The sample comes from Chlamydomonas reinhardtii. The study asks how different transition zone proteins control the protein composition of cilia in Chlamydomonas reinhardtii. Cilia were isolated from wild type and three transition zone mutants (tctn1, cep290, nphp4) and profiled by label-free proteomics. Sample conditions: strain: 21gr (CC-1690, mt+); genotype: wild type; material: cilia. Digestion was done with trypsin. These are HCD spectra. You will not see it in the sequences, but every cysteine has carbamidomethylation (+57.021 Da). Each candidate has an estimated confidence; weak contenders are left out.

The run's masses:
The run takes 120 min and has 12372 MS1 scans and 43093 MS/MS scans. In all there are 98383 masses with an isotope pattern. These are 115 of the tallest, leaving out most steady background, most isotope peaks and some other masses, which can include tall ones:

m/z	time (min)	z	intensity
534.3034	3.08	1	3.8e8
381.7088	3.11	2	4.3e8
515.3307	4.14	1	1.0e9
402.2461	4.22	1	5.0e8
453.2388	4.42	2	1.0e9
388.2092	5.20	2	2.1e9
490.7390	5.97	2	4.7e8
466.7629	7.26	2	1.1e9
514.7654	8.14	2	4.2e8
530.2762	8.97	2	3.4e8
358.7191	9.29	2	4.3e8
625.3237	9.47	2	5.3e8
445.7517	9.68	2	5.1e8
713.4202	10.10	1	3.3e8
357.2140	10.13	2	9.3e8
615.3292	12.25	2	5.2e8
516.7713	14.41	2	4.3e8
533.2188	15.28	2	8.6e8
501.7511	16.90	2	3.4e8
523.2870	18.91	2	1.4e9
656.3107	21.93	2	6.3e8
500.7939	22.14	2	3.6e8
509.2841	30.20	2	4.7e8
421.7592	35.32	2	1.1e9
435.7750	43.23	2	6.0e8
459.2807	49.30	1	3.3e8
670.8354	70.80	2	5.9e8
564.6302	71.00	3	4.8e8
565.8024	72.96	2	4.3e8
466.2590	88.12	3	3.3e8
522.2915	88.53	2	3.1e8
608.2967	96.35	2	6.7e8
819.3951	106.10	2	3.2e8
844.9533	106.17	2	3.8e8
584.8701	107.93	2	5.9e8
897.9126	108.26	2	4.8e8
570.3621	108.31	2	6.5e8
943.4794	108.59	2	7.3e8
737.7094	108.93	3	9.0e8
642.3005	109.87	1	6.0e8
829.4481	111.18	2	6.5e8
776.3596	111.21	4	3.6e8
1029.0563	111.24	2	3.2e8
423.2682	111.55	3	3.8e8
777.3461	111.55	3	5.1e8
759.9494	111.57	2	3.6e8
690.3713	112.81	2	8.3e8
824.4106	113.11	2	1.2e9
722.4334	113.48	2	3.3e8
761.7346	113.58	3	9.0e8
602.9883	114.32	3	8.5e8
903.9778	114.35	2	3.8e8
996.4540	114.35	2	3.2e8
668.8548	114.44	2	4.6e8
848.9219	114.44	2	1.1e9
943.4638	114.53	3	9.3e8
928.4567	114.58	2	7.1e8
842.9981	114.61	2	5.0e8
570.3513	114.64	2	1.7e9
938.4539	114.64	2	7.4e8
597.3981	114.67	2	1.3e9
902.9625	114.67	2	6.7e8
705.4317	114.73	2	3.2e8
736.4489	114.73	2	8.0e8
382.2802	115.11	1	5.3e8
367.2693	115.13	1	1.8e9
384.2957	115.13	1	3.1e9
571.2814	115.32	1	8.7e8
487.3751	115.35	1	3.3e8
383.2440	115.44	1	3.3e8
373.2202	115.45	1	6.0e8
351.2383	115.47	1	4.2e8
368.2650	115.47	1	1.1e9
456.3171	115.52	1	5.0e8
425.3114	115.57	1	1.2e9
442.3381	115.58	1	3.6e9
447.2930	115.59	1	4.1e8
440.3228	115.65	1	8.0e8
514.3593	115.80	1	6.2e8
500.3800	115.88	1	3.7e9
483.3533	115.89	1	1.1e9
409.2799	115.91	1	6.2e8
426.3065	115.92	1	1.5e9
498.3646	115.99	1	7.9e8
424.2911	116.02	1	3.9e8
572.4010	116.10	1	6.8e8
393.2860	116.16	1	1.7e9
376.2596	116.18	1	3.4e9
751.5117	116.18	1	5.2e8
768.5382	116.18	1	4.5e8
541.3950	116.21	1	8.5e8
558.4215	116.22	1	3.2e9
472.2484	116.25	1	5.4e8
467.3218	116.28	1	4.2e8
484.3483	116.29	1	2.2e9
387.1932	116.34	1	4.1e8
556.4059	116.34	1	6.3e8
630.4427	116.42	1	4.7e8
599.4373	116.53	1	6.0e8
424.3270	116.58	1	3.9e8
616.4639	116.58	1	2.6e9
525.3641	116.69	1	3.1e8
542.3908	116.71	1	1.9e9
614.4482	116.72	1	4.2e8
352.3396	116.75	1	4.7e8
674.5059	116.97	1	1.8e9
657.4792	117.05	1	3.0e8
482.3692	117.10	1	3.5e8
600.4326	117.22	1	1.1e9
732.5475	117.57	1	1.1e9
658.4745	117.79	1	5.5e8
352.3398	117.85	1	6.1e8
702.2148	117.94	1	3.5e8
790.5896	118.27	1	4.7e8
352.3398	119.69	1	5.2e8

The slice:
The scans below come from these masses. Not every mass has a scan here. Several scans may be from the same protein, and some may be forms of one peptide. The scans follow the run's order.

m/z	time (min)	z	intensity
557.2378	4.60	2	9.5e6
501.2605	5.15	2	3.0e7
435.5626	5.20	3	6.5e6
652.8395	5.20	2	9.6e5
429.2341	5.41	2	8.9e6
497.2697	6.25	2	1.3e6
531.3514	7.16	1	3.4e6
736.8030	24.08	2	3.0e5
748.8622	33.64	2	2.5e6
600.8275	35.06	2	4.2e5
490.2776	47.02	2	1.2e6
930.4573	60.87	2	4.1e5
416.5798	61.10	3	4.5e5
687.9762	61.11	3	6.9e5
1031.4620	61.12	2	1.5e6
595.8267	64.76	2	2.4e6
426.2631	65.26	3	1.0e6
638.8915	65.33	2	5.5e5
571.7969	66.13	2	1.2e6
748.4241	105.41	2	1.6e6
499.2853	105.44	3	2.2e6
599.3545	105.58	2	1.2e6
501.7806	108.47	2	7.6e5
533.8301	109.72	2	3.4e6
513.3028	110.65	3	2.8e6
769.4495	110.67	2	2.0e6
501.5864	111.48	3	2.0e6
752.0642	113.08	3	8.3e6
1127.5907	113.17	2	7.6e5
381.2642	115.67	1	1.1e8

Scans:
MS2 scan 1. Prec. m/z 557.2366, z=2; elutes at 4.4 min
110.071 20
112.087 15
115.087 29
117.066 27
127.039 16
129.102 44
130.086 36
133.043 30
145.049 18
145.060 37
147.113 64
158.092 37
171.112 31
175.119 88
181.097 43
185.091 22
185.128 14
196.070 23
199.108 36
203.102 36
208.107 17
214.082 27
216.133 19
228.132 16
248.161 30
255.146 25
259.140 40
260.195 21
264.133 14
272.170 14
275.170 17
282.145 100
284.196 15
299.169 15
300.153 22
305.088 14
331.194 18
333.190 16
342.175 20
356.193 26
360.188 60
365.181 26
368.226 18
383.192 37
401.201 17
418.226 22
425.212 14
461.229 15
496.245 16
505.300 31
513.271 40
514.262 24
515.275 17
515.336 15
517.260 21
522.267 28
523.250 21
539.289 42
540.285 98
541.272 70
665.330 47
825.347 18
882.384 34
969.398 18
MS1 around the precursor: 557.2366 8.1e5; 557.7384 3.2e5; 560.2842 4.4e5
Assigned peaks:
147.113: y1+ +K
260.195: y2+ +L
505.300: y5+ +GST
665.330: y6+ +C
825.347: y7+ +C
882.384: y8+ +G
969.398: y9+ +S
145.060: b2+ +GS
129.102: y1-H2O+
130.086: y1-NH3+
214.082: b3-H2O+
117.066: a2+
133.043: imm. C(cam)
Peptide matches:
1. GSSGCCGSTLK (99%)
Protein: ABC transporter domain-containing protein (CHLRE_14g613950v5, A0A2K3CXF5)

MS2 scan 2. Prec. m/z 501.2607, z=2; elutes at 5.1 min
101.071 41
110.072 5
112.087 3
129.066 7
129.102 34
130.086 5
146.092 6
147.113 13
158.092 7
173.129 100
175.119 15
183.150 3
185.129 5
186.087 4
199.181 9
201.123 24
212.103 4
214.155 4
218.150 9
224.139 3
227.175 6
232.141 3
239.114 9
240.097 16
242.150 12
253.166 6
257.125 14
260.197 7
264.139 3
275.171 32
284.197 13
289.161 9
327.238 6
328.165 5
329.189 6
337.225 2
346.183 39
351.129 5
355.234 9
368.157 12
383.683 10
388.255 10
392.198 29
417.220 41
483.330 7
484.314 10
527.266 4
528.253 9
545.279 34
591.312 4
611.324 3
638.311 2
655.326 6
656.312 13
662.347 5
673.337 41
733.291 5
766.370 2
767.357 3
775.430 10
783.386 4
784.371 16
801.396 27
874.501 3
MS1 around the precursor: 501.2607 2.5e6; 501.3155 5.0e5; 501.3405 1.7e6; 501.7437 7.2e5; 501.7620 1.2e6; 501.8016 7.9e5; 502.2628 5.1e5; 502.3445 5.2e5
Assigned peaks:
175.119: y1+ +R
232.141: y2+ +G
289.161: y3+ +G
346.183: y4+ +G
417.220: y5+ +A
545.279: y6+ +Q
673.337: y7+ +Q
801.396: y8+ +Q
201.123: b2+ +SL
158.092: y1-NH3+
528.253: y6-NH3+
656.312: y7-NH3+
784.371: y8-NH3+
173.129: a2+
129.066: int AG
186.087: int AGG
214.155: int LQ-CO
242.150: int LQ
257.125: int QQ
101.071: imm. Q
112.087: imm. R-NH3
Peptide matches:
1. SLQQQAGGGR (99%)
Protein: ABC transporter domain-containing protein (CHLRE_14g613950v5, A0A2K3CXF5)

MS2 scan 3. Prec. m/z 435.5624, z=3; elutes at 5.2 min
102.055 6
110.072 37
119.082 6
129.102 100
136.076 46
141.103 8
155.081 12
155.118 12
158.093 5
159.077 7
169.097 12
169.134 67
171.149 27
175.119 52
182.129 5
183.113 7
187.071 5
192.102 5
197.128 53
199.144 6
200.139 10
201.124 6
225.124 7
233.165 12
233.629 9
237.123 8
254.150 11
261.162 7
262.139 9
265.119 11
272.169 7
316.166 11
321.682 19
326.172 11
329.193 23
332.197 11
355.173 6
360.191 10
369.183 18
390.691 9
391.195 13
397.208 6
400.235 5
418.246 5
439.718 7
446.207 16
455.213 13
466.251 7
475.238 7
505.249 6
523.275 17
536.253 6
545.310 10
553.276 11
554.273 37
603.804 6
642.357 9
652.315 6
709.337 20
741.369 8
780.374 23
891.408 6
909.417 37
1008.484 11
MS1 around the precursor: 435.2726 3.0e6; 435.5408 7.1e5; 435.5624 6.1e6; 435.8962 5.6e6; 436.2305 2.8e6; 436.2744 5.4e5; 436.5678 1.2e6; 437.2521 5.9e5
Assigned peaks:
175.119: y1+ +R
272.169: y2+ +P
329.193: y3+ +G
466.251: y4+ +H
233.629: y4++
523.275: y5+ +G
262.139: y5++
652.315: y6+ +E
709.337: y7+ +G
355.173: y7++
780.374: y8+ +A
390.691: y8++
909.417: y9+ +E
455.213: y9++
1008.484: y10+ +V
553.276: y11++ +P
369.183: y11+++
200.139: b2+ +KA
158.093: y1-NH3+
891.408: y9-H2O+
446.207: y9-H2O++
182.129: b2-H2O+
183.113: b2-NH3+
254.150: b5-H2O++
326.172: int PVE
397.208: int APVE
102.055: imm. E
110.072: imm. H
Peptide matches:
1. KAPVEAGEGHGPR (99%)
Protein: HECT-type E3 ubiquitin transferase (CHLRE_12g548100v5, A0A2K3D6D9)

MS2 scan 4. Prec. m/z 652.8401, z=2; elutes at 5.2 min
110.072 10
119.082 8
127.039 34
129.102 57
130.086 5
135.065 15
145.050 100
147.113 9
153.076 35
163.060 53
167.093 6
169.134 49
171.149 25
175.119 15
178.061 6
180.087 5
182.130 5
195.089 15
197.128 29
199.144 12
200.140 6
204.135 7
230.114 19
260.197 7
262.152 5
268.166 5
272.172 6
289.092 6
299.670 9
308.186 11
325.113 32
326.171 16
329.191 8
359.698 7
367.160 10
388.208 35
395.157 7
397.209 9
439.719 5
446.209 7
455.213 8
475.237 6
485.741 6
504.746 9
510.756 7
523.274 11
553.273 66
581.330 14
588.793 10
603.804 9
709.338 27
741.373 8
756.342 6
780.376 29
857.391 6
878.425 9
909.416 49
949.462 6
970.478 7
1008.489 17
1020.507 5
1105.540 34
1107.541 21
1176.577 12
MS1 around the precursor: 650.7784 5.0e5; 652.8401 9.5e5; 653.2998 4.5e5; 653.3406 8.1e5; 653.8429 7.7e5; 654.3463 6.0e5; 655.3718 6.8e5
Same neutral mass as scan 3, in a different charge state and at about the same time. Shared peaks include scan 3's y3+, y5+, y7+, y8+, y9+, y9++, y10+ and y11++.
Assigned peaks:
175.119: y1+ +R
272.172: y2+ +P
329.191: y3+ +G
523.274: y5+ +GH
709.338: y7+ +GE
780.376: y8+ +A
909.416: y9+ +E
455.213: y9++
1008.489: y10+ +V
504.746: y10++
1105.540: y11+ +P
553.273: y11++
1176.577: y12+ +A
588.793: y12++
200.140: b2+ +KA
446.209: y9-H2O++
182.130: b2-H2O+
268.166: int APV
326.171: int PVE
397.209: int APVE
110.072: imm. H
Peptide matches:
1. KAPVEAGEGHGPR (99%)
Protein: HECT-type E3 ubiquitin transferase (CHLRE_12g548100v5, A0A2K3D6D9)

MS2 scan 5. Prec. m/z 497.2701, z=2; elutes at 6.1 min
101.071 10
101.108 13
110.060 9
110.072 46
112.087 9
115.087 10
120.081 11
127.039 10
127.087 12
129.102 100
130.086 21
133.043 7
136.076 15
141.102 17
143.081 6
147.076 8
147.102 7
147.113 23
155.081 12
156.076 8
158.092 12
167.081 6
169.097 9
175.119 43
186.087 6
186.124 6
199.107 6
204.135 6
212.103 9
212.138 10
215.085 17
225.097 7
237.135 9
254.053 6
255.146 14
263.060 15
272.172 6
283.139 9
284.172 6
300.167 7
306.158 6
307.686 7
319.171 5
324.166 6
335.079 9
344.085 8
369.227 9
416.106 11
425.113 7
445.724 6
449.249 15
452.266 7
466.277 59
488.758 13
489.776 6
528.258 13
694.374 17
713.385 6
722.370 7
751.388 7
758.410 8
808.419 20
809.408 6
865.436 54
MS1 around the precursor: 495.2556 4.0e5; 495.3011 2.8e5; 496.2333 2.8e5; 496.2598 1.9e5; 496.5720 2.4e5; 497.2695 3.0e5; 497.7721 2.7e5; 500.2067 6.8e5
Assigned peaks:
175.119: y1+ +R
272.172: y2+ +P
369.227: y3+ +P
466.277: y4+ +P
694.374: y6+ +PM
751.388: y7+ +G
808.419: y8+ +G
865.436: y9+ +G
186.124: b2+ +KG
300.167: b4+ +GG
528.258: b6+ +PM
722.370: b8+ +PP
158.092: y1-NH3+
255.146: y2-NH3+
449.249: y4-NH3+
169.097: b2-NH3+
283.139: b4-NH3+
101.108: a1+
488.758: parent-NH3++
212.103: int GGP
112.087: imm. R-NH3
Peptide matches:
1. KGGGPMPPPR (99%)
Protein: HECT-type E3 ubiquitin transferase (CHLRE_12g548100v5, A0A2K3D6D9)

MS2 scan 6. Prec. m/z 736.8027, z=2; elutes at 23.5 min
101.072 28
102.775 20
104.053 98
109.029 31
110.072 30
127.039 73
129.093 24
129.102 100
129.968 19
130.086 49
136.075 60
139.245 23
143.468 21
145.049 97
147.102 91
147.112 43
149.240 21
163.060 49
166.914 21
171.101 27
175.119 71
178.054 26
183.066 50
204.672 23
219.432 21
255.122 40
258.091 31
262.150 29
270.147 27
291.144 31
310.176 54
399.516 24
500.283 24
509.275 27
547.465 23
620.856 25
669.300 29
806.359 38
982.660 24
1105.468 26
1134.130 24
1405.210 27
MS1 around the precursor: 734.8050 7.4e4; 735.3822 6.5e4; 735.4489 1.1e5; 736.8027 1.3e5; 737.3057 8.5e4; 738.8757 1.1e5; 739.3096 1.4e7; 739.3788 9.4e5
Assigned peaks:
147.112: y1+ +K
310.176: y2+ +Y
509.275: y4+ +AQ
669.300: y5+ +C
806.359: y6+ +H
129.102: y1-H2O+
130.086: y1-NH3+
258.091: b3-H2O+
101.072: imm. Q
104.053: imm. M
110.072: imm. H
136.075: imm. Y
Peptide matches:
1. GSMEDFHCAQYK (90%)
Protein: protein-serine/threonine phosphatase (CHLRE_12g529150v5, A0A2K3D4N8)

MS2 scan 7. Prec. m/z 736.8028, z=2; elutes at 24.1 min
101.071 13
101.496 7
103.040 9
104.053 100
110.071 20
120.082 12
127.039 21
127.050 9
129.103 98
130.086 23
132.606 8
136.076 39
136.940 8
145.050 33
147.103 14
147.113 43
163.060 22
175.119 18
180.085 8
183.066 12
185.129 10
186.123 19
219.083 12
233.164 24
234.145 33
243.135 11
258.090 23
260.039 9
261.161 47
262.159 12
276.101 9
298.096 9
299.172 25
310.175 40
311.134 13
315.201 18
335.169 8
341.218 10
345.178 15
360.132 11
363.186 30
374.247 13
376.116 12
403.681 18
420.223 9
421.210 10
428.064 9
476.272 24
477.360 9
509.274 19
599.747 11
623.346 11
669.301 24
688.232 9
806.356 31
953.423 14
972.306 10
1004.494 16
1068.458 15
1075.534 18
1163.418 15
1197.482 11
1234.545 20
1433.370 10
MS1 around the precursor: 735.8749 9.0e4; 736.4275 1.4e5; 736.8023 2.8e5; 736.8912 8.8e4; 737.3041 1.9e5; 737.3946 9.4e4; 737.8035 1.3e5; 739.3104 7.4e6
The same precursor as scan 6. The peaks in common include that scan's y1+, y2+, y4+, y5+ and y6+.
Assigned peaks:
147.113: y1+ +K
310.175: y2+ +Y
509.274: y4+ +AQ
669.301: y5+ +C
806.356: y6+ +H
403.681: y6++
953.423: y7+ +F
1068.458: y8+ +D
1197.482: y9+ +E
276.101: b3+ +GSM
1163.418: b10+
129.103: y1-H2O+
130.086: y1-NH3+
420.223: y3-H2O+
421.210: y3-NH3+
127.050: b2-H2O+
258.090: b3-H2O+
360.132: int CAQ
376.116: int MED
101.071: imm. Q
104.053: imm. M
110.071: imm. H
120.082: imm. F
136.076: imm. Y
Peptide matches:
1. GSMEDFHCAQYK (99%)
Protein: protein-serine/threonine phosphatase (CHLRE_12g529150v5, A0A2K3D4N8)

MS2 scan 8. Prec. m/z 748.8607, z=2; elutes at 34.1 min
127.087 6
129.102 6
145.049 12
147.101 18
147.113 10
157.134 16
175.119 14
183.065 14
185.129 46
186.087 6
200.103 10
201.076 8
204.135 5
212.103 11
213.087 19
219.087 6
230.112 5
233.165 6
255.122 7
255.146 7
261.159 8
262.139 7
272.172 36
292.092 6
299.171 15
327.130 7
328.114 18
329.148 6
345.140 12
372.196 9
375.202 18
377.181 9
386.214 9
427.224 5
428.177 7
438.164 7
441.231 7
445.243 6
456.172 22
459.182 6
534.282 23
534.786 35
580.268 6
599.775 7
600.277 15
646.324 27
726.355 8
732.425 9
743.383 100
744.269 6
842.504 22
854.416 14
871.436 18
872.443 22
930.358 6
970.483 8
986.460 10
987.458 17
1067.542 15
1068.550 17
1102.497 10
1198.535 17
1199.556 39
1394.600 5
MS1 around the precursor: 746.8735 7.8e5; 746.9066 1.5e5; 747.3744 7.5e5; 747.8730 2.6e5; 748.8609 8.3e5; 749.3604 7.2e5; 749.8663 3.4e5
Assigned peaks:
175.119: y1+ +R
272.172: y2+ +P
386.214: y3+ +N
646.324: y5+ +PY
743.383: y6+ +P
372.196: y6++
871.436: y7+ +Q
986.460: y8+ +D
1198.535: y10+ +PD
599.775: y10++
185.129: b2+ +IA
299.171: b3+ +N
255.146: y2-NH3+
726.355: y6-NH3+
854.416: y7-NH3+
157.134: a2+
327.130: int NPD
328.114: int PDD
456.172: int PDDQ
Peptide matches:
1. IANPDDQPPYNPR (99%)
Protein: ABC transporter domain-containing protein (CHLRE_14g613950v5, A0A2K3CXF5)

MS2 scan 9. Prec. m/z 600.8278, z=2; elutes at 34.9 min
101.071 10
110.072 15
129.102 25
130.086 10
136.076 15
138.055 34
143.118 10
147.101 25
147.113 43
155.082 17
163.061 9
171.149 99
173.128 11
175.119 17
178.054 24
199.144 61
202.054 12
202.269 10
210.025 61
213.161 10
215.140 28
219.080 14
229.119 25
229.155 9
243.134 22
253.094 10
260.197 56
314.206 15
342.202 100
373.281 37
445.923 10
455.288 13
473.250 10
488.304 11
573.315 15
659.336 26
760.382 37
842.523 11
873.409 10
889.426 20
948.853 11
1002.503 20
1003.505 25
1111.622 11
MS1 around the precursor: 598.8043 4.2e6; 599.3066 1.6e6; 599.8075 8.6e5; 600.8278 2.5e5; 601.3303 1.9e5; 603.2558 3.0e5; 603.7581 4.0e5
Assigned peaks:
147.113: y1+ +K
659.336: y7+
760.382: y8+ +T
889.426: y9+ +E
1002.503: y10+ +L
199.144: b2+ +VV
129.102: y1-H2O+
130.086: y1-NH3+
171.149: a2+
342.202: int VLE
1003.505: y10+ 13C
Peptide matches:
1. VVLETPDSAAAK (90%)
Protein: HECT-type E3 ubiquitin transferase (CHLRE_12g548100v5, A0A2K3D6D9)

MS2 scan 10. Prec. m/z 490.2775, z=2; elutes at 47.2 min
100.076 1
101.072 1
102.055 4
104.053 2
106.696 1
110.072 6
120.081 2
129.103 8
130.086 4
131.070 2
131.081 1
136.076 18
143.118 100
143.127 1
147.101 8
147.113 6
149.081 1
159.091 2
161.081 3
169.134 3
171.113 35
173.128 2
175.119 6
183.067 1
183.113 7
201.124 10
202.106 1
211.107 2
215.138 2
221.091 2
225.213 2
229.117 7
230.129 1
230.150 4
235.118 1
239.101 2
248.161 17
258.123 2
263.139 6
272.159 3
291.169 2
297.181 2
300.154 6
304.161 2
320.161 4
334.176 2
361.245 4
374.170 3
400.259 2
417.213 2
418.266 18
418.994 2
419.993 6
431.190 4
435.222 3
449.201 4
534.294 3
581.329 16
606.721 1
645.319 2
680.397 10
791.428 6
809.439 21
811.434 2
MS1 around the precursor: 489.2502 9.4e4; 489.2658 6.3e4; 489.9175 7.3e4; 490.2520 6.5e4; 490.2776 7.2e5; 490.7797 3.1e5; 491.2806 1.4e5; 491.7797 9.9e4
Assigned peaks:
147.113: y1+ +K
248.161: y2+ +T
361.245: y3+ +L
418.266: y4+ +G
581.329: y5+ +Y
291.169: y5++
680.397: y6+ +V
809.439: y7+ +E
171.113: b2+ +AV
300.154: b3+ +E
129.103: y1-H2O+
130.086: y1-NH3+
230.150: y2-H2O+
400.259: y4-H2O+
201.124: y4-NH3++
791.428: y7-H2O+
143.118: a2+
272.159: a3+
211.107: int VE-H2O
215.138: int LT
221.091: int YG
229.117: int VE
263.139: int VY
320.161: int VYG
334.176: int YGL
435.222: int YGLT
449.201: int EVYG
102.055: imm. E
136.076: imm. Y
Peptide matches:
1. AVEVYGLTK (99%)
Protein: ABC transporter domain-containing protein (CHLRE_14g613950v5, A0A2K3CXF5)

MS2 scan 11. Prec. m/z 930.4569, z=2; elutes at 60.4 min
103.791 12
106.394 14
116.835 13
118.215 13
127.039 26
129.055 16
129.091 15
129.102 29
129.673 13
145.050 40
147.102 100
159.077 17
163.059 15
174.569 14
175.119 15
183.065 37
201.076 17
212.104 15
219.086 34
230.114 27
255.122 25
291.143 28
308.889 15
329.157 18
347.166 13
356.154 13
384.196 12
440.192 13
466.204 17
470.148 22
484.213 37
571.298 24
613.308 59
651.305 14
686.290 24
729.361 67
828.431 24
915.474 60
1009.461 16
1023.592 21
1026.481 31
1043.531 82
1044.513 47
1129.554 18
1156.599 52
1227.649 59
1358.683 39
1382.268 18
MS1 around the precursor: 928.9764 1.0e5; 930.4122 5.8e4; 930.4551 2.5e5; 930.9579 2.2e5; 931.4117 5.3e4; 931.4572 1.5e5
Assigned peaks:
571.298: y6+
729.361: y8+ +GT
828.431: y9+ +V
915.474: y10+ +S
1043.531: y11+ +Q
1156.599: y12+ +L
1227.649: y13+ +A
1358.683: y14+ +M
159.077: b2+ +TG
230.114: b3+ +A
1026.481: y11-NH3+
212.104: b3-H2O+
356.154: b5-H2O+
484.213: b7-H2O+
686.290: b9-H2O+
Peptide matches:
1. TGAGSGAMALQSVGTGGARPN (99%)
Protein: ABC transporter domain-containing protein (CHLRE_14g613950v5, A0A2K3CXF5)

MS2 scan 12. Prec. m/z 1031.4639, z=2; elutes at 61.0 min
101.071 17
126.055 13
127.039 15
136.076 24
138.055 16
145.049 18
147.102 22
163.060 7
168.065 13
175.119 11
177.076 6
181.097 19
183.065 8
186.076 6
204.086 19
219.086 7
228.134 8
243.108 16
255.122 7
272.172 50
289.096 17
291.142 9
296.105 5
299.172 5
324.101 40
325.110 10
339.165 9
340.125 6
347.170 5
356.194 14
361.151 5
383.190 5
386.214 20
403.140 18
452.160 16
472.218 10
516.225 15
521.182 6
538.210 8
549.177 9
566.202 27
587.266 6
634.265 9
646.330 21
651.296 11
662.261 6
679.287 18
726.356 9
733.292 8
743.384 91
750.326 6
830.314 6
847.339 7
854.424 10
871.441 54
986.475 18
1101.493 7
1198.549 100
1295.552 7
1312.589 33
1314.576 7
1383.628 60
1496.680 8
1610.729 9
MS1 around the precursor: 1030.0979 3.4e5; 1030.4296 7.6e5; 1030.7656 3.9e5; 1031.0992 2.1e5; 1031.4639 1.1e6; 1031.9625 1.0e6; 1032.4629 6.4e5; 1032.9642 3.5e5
Relative to scan 8, this peptide measures about 565.21 Da heavier. The peaks in common include that scan's y1+, y2+, y3+, y5+, y6+, y7+, y8+ and y10+. Shifted by that mass: scan 8's b2+ to 750.326 (b6+ here).
Assigned peaks:
175.119: y1+ +R
272.172: y2+ +P
386.214: y3+ +N
646.330: y5+ +PY
743.384: y6+ +P
871.441: y7+ +Q
986.475: y8+ +D
1101.493: y9+ +D
1198.549: y10+ +P
1312.589: y11+ +N
1383.628: y12+ +A
324.101: b2+ +YC
452.160: b3+ +Q
566.202: b4+ +N
679.287: b5+ +I
750.326: b6+ +A
726.356: y6-NH3+
549.177: b4-NH3+
662.261: b5-NH3+
733.292: b6-NH3+
847.339: b7-NH3+
296.105: a2+
538.210: a4+
651.296: a5+
228.134: int NI
243.108: int QN
289.096: int CQ
299.172: int NIA
356.194: int QNI
403.140: int CQN
472.218: int PPYN
516.225: int CQNI
101.071: imm. Q
136.076: imm. Y
Peptide matches:
1. YCQNIANPDDQPPYNPR (99%)
Protein: ABC transporter domain-containing protein (CHLRE_14g613950v5, A0A2K3CXF5)

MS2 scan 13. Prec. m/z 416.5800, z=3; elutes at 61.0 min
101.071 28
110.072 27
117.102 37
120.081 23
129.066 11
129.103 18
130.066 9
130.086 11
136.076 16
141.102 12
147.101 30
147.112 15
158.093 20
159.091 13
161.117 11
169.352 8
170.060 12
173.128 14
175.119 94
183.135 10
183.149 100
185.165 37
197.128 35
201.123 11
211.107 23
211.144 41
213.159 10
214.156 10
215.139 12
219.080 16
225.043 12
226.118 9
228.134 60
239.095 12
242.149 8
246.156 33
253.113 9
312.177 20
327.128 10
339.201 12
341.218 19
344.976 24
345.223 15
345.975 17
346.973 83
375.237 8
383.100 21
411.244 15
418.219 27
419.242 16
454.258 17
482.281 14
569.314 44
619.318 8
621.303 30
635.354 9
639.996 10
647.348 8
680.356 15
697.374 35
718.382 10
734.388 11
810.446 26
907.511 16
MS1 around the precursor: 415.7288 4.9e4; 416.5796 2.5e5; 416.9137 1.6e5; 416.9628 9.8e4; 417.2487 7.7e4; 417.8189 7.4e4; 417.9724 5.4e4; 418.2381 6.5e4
Assigned peaks:
175.119: y1+ +R
312.177: y2+ +H
411.244: y3+ +V
482.281: y4+ +A
569.314: y5+ +S
697.374: y6+ +Q
810.446: y7+ +L
907.511: y8+ +P
454.258: y8++
228.134: b2+ +VQ
341.218: b3+ +L
158.093: y1-NH3+
211.107: b2-NH3+
339.201: int QLP
101.071: imm. Q
110.072: imm. H
Peptide matches:
1. VQLPLQSAVHR (99%)
Protein: ABC transporter domain-containing protein (CHLRE_14g613950v5, A0A2K3CXF5)

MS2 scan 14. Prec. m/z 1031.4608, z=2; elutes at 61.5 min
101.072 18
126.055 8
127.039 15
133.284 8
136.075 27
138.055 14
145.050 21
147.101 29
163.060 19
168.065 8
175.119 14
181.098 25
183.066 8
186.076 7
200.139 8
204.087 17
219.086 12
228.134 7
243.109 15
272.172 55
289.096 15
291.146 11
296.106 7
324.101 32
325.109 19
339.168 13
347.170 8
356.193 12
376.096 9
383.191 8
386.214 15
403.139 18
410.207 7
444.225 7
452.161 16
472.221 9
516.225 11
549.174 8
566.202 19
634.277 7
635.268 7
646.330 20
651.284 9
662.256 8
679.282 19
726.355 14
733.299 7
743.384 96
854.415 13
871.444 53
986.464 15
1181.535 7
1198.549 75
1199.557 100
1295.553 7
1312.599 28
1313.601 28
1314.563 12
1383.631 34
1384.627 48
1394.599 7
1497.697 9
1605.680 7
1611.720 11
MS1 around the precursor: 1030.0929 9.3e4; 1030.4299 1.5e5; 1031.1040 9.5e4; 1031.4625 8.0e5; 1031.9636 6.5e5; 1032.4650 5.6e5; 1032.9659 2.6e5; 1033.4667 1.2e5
The same precursor as scan 12. The peaks in common include that scan's y3+, y5+, y6+, y7+, y8+, y10+, y11+ and y12+.
Assigned peaks:
175.119: y1+ +R
272.172: y2+ +P
386.214: y3+ +N
646.330: y5+ +PY
743.384: y6+ +P
871.444: y7+ +Q
986.464: y8+ +D
1198.549: y10+ +PD
1312.599: y11+ +N
1383.631: y12+ +A
324.101: b2+ +YC
452.161: b3+ +Q
566.202: b4+ +N
679.282: b5+ +I
726.355: y6-NH3+
854.415: y7-NH3+
1295.553: y11-NH3+
549.174: b4-NH3+
662.256: b5-NH3+
733.299: b6-NH3+
296.106: a2+
200.139: int NI-CO
228.134: int NI
243.109: int QN
289.096: int CQ
356.193: int QNI
403.139: int CQN
472.221: int PPYN
516.225: int CQNI
101.072: imm. Q
136.075: imm. Y
1199.557: y10+ 13C
1313.601: y11+ 13C
1384.627: y12+ 13C
Peptide matches:
1. YCQNIANPDDQPPYNPR (99%)
Protein: ABC transporter domain-containing protein (CHLRE_14g613950v5, A0A2K3CXF5)

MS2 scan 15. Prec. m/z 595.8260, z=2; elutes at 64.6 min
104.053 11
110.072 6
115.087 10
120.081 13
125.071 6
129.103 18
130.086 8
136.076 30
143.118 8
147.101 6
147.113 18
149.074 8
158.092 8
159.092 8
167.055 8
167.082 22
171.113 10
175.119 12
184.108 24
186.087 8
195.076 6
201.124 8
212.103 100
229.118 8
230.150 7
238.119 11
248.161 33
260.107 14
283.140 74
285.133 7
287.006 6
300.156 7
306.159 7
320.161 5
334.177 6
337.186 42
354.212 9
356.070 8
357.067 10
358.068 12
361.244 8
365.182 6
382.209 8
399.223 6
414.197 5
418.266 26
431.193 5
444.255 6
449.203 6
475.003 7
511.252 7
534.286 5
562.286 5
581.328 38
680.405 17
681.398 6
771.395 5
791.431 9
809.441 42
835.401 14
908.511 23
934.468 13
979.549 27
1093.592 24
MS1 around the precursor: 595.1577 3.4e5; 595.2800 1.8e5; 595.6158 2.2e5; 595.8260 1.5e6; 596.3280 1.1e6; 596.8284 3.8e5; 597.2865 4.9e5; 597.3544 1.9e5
Relative to scan 10, the neutral mass is about 211.10 Da heavier. Shared peaks include scan 10's y1+, y2+, y3+, y4+, y5+ and y7+. Shifted by that mass: scan 10's b2+ to 382.209 (b4+ here), b3+ to 511.252 (b5+ here).
Assigned peaks:
147.113: y1+ +K
248.161: y2+ +T
361.244: y3+ +L
418.266: y4+ +G
581.328: y5+ +Y
809.441: y7+ +EV
908.511: y8+ +V
979.549: y9+ +A
1093.592: y10+ +N
212.103: b2+ +PN
283.140: b3+ +A
382.209: b4+ +V
511.252: b5+ +E
129.103: y1-H2O+
130.086: y1-NH3+
230.150: y2-H2O+
791.431: y7-H2O+
195.076: b2-NH3+
365.182: b4-NH3+
184.108: a2+
354.212: a4+
143.118: int AV-CO
158.092: int NA-CO
171.113: int AV
186.087: int NA
201.124: int VE-CO
229.118: int VE
300.156: int AVE
320.161: int VYG
334.177: int YGL
399.223: int AVEV
414.197: int NAVE
449.203: int EVYG
136.076: imm. Y
Peptide matches:
1. PNAVEVYGLTK (99%)
Protein: ABC transporter domain-containing protein (CHLRE_14g613950v5, A0A2K3CXF5)

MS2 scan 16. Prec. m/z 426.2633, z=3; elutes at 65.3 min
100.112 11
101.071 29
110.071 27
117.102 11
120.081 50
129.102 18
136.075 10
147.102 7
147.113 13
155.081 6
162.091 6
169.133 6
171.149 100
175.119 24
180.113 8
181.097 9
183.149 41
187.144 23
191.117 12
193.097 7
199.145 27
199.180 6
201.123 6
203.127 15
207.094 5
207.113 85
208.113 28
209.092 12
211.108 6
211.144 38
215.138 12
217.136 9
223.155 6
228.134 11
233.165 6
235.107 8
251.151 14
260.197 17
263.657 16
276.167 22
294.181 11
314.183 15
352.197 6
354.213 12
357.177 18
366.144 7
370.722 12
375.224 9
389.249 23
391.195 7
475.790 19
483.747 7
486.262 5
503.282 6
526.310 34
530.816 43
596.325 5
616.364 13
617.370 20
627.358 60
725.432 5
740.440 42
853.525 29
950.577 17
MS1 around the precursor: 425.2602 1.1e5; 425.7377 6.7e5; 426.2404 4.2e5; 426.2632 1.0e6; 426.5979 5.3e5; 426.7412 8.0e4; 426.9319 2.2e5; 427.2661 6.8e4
Assigned peaks:
175.119: y1+ +R
276.167: y2+ +T
389.249: y3+ +I
526.310: y4+ +H
263.657: y4++
627.358: y5+ +T
314.183: y5++
740.440: y6+ +L
370.722: y6++
853.525: y7+ +L
950.577: y8+ +P
475.790: y8++
199.145: b2+ +VV
530.816: y9-H2O++
171.149: a2+
183.149: int PL-CO
187.144: int LT-CO
211.144: int PL
215.138: int LT
223.155: int HI-CO
228.134: int VQ
251.151: int HI
352.197: int LTH
101.071: imm. Q
110.071: imm. H
Peptide matches:
1. VVQPLLTHITR (99%)
Protein: HECT-type E3 ubiquitin transferase (CHLRE_12g548100v5, A0A2K3D6D9)

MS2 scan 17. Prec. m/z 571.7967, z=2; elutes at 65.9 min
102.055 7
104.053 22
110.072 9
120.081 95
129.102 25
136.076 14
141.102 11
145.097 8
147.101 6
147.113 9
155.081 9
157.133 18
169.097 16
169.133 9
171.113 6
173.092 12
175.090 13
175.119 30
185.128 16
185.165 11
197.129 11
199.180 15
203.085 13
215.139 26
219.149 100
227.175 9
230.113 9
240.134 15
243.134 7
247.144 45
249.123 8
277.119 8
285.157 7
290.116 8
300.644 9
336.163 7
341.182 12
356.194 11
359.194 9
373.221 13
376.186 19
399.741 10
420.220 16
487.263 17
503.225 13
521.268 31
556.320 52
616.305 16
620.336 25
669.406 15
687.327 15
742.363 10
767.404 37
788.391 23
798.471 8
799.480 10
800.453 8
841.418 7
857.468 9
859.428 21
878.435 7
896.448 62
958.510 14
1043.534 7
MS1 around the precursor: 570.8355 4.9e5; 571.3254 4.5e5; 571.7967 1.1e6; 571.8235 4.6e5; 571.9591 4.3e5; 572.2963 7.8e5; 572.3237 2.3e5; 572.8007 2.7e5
Assigned peaks:
175.119: y1+ +R
420.220: y4+ +GTS
521.268: y5+ +T
620.336: y6+ +V
767.404: y7+ +F
896.448: y8+ +E
247.144: b2+ +FV
376.186: b3+ +E
878.435: y8-H2O+
219.149: a2+
249.123: int EF-CO
277.119: int EF
359.194: int VTGT
102.055: imm. E
120.081: imm. F
Peptide matches:
1. FVEFVTGTSR (99%)
Protein: HECT-type E3 ubiquitin transferase (CHLRE_12g548100v5, A0A2K3D6D9)
Looks chimeric with: MAATQPAALATAENPTR, charge 3, m/z 571.96; its peaks: b2+ 203.085, y3+ 373.221, y4+ 487.263, b5+ 503.225, y5+ 616.305, y7+ 788.391, y8+ 859.428

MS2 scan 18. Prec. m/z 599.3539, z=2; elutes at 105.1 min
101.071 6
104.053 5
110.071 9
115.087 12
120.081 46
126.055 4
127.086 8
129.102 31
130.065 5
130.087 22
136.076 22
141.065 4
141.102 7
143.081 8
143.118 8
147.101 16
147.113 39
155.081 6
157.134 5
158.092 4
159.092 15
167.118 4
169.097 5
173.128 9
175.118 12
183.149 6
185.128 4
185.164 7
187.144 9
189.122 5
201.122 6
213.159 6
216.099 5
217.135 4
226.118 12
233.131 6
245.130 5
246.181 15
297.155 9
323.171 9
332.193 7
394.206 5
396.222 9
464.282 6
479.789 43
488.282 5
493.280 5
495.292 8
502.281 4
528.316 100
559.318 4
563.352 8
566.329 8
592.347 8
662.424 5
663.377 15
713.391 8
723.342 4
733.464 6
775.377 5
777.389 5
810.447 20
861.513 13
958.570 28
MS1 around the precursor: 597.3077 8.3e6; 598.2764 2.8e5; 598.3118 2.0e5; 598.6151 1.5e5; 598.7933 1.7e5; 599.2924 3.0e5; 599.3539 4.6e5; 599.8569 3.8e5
Assigned peaks:
147.113: y1+ +K
246.181: y2+ +V
464.282: y4+ +AF
563.352: y5+ +V
662.424: y6+ +V
733.464: y7+ +A
861.513: y9+ +GA
958.570: y10+ +P
479.789: y10++
528.316: y11++ +P
143.081: b2+ +AA
394.206: b5+ +PPG
129.102: y1-H2O+
130.087: y1-NH3+
115.087: a2+
127.086: int PG-CO
141.102: int AP-CO
155.081: int PG
169.097: int AP
226.118: int PGA
297.155: int PGAA
323.171: int APPG
396.222: int PGAAV
495.292: int PGAAVV
120.081: imm. F
Peptide matches:
1. AAPPGAAVVAFVK (99%)
Protein: HECT-type E3 ubiquitin transferase (CHLRE_12g548100v5, A0A2K3D6D9)

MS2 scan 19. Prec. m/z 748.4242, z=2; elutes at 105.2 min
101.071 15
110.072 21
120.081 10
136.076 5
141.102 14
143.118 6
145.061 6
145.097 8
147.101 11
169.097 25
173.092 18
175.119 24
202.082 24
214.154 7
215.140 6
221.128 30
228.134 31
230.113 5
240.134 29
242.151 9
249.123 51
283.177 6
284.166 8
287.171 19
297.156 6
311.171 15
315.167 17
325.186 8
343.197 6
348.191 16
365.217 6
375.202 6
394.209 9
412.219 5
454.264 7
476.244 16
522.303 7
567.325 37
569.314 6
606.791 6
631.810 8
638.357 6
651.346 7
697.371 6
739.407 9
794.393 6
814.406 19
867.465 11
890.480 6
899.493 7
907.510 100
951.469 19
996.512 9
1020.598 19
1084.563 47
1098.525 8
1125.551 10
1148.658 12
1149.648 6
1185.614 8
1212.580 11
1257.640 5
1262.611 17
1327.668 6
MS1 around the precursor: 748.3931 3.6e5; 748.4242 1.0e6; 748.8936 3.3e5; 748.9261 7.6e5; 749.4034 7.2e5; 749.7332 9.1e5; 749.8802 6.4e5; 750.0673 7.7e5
Relative to scan 13, this peptide measures about 248.12 Da heavier. Shared peaks include that scan's y1+, y5+, y6+, y8+ and y8++. Shifted by that mass: that scan's b2+ to 476.244 (b4+ here).
Assigned peaks:
175.119: y1+ +R
569.314: y5+
697.371: y6+ +Q
907.510: y8+ +PL
454.264: y8++
1020.598: y9+ +L
1148.658: y10+ +Q
249.123: b2+ +TF
348.191: b3+ +V
476.244: b4+ +Q
890.480: y8-NH3+
221.128: a2+
739.407: parent-H2O++
375.202: int FVQ
101.071: imm. Q
110.072: imm. H
120.081: imm. F
Peptide matches:
1. TFVQLPLQSAVHR (99%)
Protein: ABC transporter domain-containing protein (CHLRE_14g613950v5, A0A2K3CXF5)

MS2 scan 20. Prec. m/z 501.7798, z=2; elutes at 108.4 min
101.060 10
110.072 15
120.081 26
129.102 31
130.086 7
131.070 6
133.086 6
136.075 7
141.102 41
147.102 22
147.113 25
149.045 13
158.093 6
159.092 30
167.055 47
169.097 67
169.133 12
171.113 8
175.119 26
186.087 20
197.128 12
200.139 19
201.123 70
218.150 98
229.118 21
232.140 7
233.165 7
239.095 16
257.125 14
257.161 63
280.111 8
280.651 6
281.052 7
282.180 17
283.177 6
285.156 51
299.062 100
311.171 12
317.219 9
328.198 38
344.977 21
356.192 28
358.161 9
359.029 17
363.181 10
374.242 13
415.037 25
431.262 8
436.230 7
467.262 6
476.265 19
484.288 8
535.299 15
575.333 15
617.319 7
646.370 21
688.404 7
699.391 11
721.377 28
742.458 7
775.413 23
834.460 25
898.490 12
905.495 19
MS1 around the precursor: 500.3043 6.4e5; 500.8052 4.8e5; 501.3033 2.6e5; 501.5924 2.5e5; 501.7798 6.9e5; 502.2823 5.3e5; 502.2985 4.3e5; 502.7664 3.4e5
Assigned peaks:
175.119: y1+ +R
436.230: y3+ +FN
535.299: y4+ +V
721.377: y5+ +W
834.460: y6+ +L
905.495: y7+ +A
169.097: b2+ +PA
282.180: b3+ +L
158.093: y1-NH3+
141.102: a2+
120.081: imm. F
159.092: imm. W
Peptide matches:
1. PALWVFNR (99%)
Protein: HECT-type E3 ubiquitin transferase (CHLRE_12g548100v5, A0A2K3D6D9)

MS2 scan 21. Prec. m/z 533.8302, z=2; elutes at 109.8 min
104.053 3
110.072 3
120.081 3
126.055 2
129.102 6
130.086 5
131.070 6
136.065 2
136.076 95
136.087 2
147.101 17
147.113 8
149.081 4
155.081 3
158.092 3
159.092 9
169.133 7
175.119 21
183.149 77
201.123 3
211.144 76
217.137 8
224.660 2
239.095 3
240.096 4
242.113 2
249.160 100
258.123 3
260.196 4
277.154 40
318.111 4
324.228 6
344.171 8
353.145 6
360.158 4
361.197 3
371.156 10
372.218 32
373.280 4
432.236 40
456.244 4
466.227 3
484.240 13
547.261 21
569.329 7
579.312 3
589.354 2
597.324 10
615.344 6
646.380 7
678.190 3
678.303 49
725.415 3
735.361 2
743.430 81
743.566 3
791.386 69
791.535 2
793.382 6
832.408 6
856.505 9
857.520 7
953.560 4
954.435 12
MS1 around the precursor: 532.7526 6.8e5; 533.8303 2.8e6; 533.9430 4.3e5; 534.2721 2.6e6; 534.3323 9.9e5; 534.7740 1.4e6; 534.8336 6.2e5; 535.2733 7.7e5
Assigned peaks:
147.113: y1+ +K
260.196: y2+ +L
373.280: y3+ +L
589.354: y5+ +SE
646.380: y6+ +G
743.430: y7+ +P
372.218: y7++
856.505: y8+ +L
953.560: y9+ +P
211.144: b2+ +LP
324.228: b3+ +L
129.102: y1-H2O+
130.086: y1-NH3+
725.415: y7-H2O+
183.149: a2+
242.113: int PGS
371.156: int PGSE
484.240: int PGSEL
597.324: int PGSELL
Peptide matches:
1. LPLPGSELLK (99%)
Protein: HECT-type E3 ubiquitin transferase (CHLRE_12g548100v5, A0A2K3D6D9)

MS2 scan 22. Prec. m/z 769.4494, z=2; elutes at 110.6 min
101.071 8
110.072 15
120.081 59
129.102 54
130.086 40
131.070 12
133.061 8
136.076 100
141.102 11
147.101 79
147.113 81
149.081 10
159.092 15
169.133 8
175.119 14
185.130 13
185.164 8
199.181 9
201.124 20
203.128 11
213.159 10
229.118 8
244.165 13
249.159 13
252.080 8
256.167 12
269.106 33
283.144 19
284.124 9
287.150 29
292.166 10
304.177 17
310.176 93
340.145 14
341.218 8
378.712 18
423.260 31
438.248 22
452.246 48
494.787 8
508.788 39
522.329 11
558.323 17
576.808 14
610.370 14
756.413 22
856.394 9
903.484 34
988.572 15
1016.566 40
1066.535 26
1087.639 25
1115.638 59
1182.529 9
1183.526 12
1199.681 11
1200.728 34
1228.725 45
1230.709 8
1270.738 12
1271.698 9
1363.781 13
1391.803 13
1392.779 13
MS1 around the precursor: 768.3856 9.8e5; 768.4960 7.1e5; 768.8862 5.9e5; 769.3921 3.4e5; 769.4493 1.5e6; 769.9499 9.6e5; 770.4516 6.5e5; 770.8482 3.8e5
Assigned peaks:
147.113: y1+ +K
310.176: y2+ +Y
423.260: y3+ +L
522.329: y4+ +V
304.177: b2+ +FR
756.413: b6+
378.712: b6++
903.484: b7+ +F
452.246: b7++
1016.566: b8+ +I
508.788: b8++
1115.638: b9+ +V
558.323: b9++
1228.725: b10+ +L
129.102: y1-H2O+
130.086: y1-NH3+
292.166: y2-H2O+
287.150: b2-NH3+
988.572: a8+
1087.639: a9+
1200.728: a10+
185.164: int IV-CO
213.159: int IV
101.071: imm. Q
120.081: imm. F
136.076: imm. Y
Peptide matches:
1. FRPVQQFIVLYK (99%)
Protein: ABC transporter domain-containing protein (CHLRE_14g613950v5, A0A2K3CXF5)

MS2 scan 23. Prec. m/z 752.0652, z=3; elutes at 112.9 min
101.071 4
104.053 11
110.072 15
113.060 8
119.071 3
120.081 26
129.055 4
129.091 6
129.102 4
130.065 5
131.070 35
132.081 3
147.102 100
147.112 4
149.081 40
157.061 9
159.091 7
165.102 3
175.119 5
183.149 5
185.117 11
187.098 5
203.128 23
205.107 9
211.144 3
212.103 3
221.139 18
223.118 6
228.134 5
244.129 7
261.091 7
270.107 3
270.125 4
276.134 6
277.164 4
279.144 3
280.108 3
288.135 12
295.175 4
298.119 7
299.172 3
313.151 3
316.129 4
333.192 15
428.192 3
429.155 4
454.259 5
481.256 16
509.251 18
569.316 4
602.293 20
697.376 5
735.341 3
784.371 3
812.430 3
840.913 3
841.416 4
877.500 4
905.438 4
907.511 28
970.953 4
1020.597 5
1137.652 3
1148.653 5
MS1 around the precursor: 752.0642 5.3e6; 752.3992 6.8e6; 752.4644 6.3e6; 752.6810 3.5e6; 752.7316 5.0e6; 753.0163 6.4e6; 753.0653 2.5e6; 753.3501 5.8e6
Relative to scan 19, this peptide measures about 758.34 Da heavier. Recurring here: scan 19's y1+, y5+, y6+, y8+, y8++, y9+ and y10+.
Assigned peaks:
175.119: y1+ +R
569.316: y5+
697.376: y6+ +Q
907.511: y8+ +PL
454.259: y8++
1020.597: y9+ +L
1148.653: y10+ +Q
288.135: b3-H2O+
101.071: imm. Q
110.072: imm. H
120.081: imm. F
Peptide matches:
1. GTFQNPNTFVQLPLQSAVHR (90%)
Protein: ABC transporter domain-containing protein (CHLRE_14g613950v5, A0A2K3CXF5)

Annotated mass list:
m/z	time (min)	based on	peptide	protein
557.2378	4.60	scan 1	GSSGCCGSTLK	ABC transporter domain-containing protein (A0A2K3CXF5)
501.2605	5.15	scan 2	SLQQQAGGGR	ABC transporter domain-containing protein (A0A2K3CXF5)
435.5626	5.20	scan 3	KAPVEAGEGHGPR	HECT-type E3 ubiquitin transferase (A0A2K3D6D9)
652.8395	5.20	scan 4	KAPVEAGEGHGPR	HECT-type E3 ubiquitin transferase (A0A2K3D6D9)
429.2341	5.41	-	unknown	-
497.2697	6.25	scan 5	KGGGPMPPPR	HECT-type E3 ubiquitin transferase (A0A2K3D6D9)
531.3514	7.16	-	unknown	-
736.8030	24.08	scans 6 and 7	GSMEDFHCAQYK	protein-serine/threonine phosphatase (A0A2K3D4N8)
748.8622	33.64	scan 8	IANPDDQPPYNPR	ABC transporter domain-containing protein (A0A2K3CXF5)
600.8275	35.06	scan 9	VVLETPDSAAAK	HECT-type E3 ubiquitin transferase (A0A2K3D6D9)
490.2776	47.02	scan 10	AVEVYGLTK	ABC transporter domain-containing protein (A0A2K3CXF5)
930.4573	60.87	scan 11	TGAGSGAMALQSVGTGGARPN	ABC transporter domain-containing protein (A0A2K3CXF5)
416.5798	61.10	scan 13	VQLPLQSAVHR	ABC transporter domain-containing protein (A0A2K3CXF5)
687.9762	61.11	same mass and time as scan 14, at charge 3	YCQNIANPDDQPPYNPR	ABC transporter domain-containing protein (A0A2K3CXF5)
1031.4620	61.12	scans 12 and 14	YCQNIANPDDQPPYNPR	ABC transporter domain-containing protein (A0A2K3CXF5)
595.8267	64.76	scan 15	PNAVEVYGLTK	ABC transporter domain-containing protein (A0A2K3CXF5)
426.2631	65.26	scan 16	VVQPLLTHITR	HECT-type E3 ubiquitin transferase (A0A2K3D6D9)
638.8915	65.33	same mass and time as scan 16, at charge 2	VVQPLLTHITR	HECT-type E3 ubiquitin transferase (A0A2K3D6D9)
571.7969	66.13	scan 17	FVEFVTGTSR	HECT-type E3 ubiquitin transferase (A0A2K3D6D9)
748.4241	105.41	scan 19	TFVQLPLQSAVHR	ABC transporter domain-containing protein (A0A2K3CXF5)
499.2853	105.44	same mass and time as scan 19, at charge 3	TFVQLPLQSAVHR	ABC transporter domain-containing protein (A0A2K3CXF5)
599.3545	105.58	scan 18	AAPPGAAVVAFVK	HECT-type E3 ubiquitin transferase (A0A2K3D6D9)
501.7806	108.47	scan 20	PALWVFNR	HECT-type E3 ubiquitin transferase (A0A2K3D6D9)
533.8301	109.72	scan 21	LPLPGSELLK	HECT-type E3 ubiquitin transferase (A0A2K3D6D9)
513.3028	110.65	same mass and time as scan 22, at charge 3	FRPVQQFIVLYK	ABC transporter domain-containing protein (A0A2K3CXF5)
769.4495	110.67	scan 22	FRPVQQFIVLYK	ABC transporter domain-containing protein (A0A2K3CXF5)
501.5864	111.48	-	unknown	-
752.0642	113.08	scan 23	GTFQNPNTFVQLPLQSAVHR	ABC transporter domain-containing protein (A0A2K3CXF5)
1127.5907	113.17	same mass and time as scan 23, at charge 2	GTFQNPNTFVQLPLQSAVHR	ABC transporter domain-containing protein (A0A2K3CXF5)
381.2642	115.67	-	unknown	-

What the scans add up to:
- Scans 1, 2, 8, 10, 11, 12, 13, 14, 15, 19, 22 and 23: 11 peptides of ABC transporter domain-containing protein (CHLRE_14g613950v5, A0A2K3CXF5). These scans cover residues 17-28, 179-198, 426-442, 515-524, 559-588 and 592-602 of its 1022 residues.
- Scans 3, 4, 5, 9, 16, 17, 18, 20 and 21: 8 peptides of HECT-type E3 ubiquitin transferase (CHLRE_12g548100v5, A0A2K3D6D9). These scans cover residues 71-83, 160-170, 264-275, 373-385, 436-443, 668-687 and 940-949 of its 965 residues.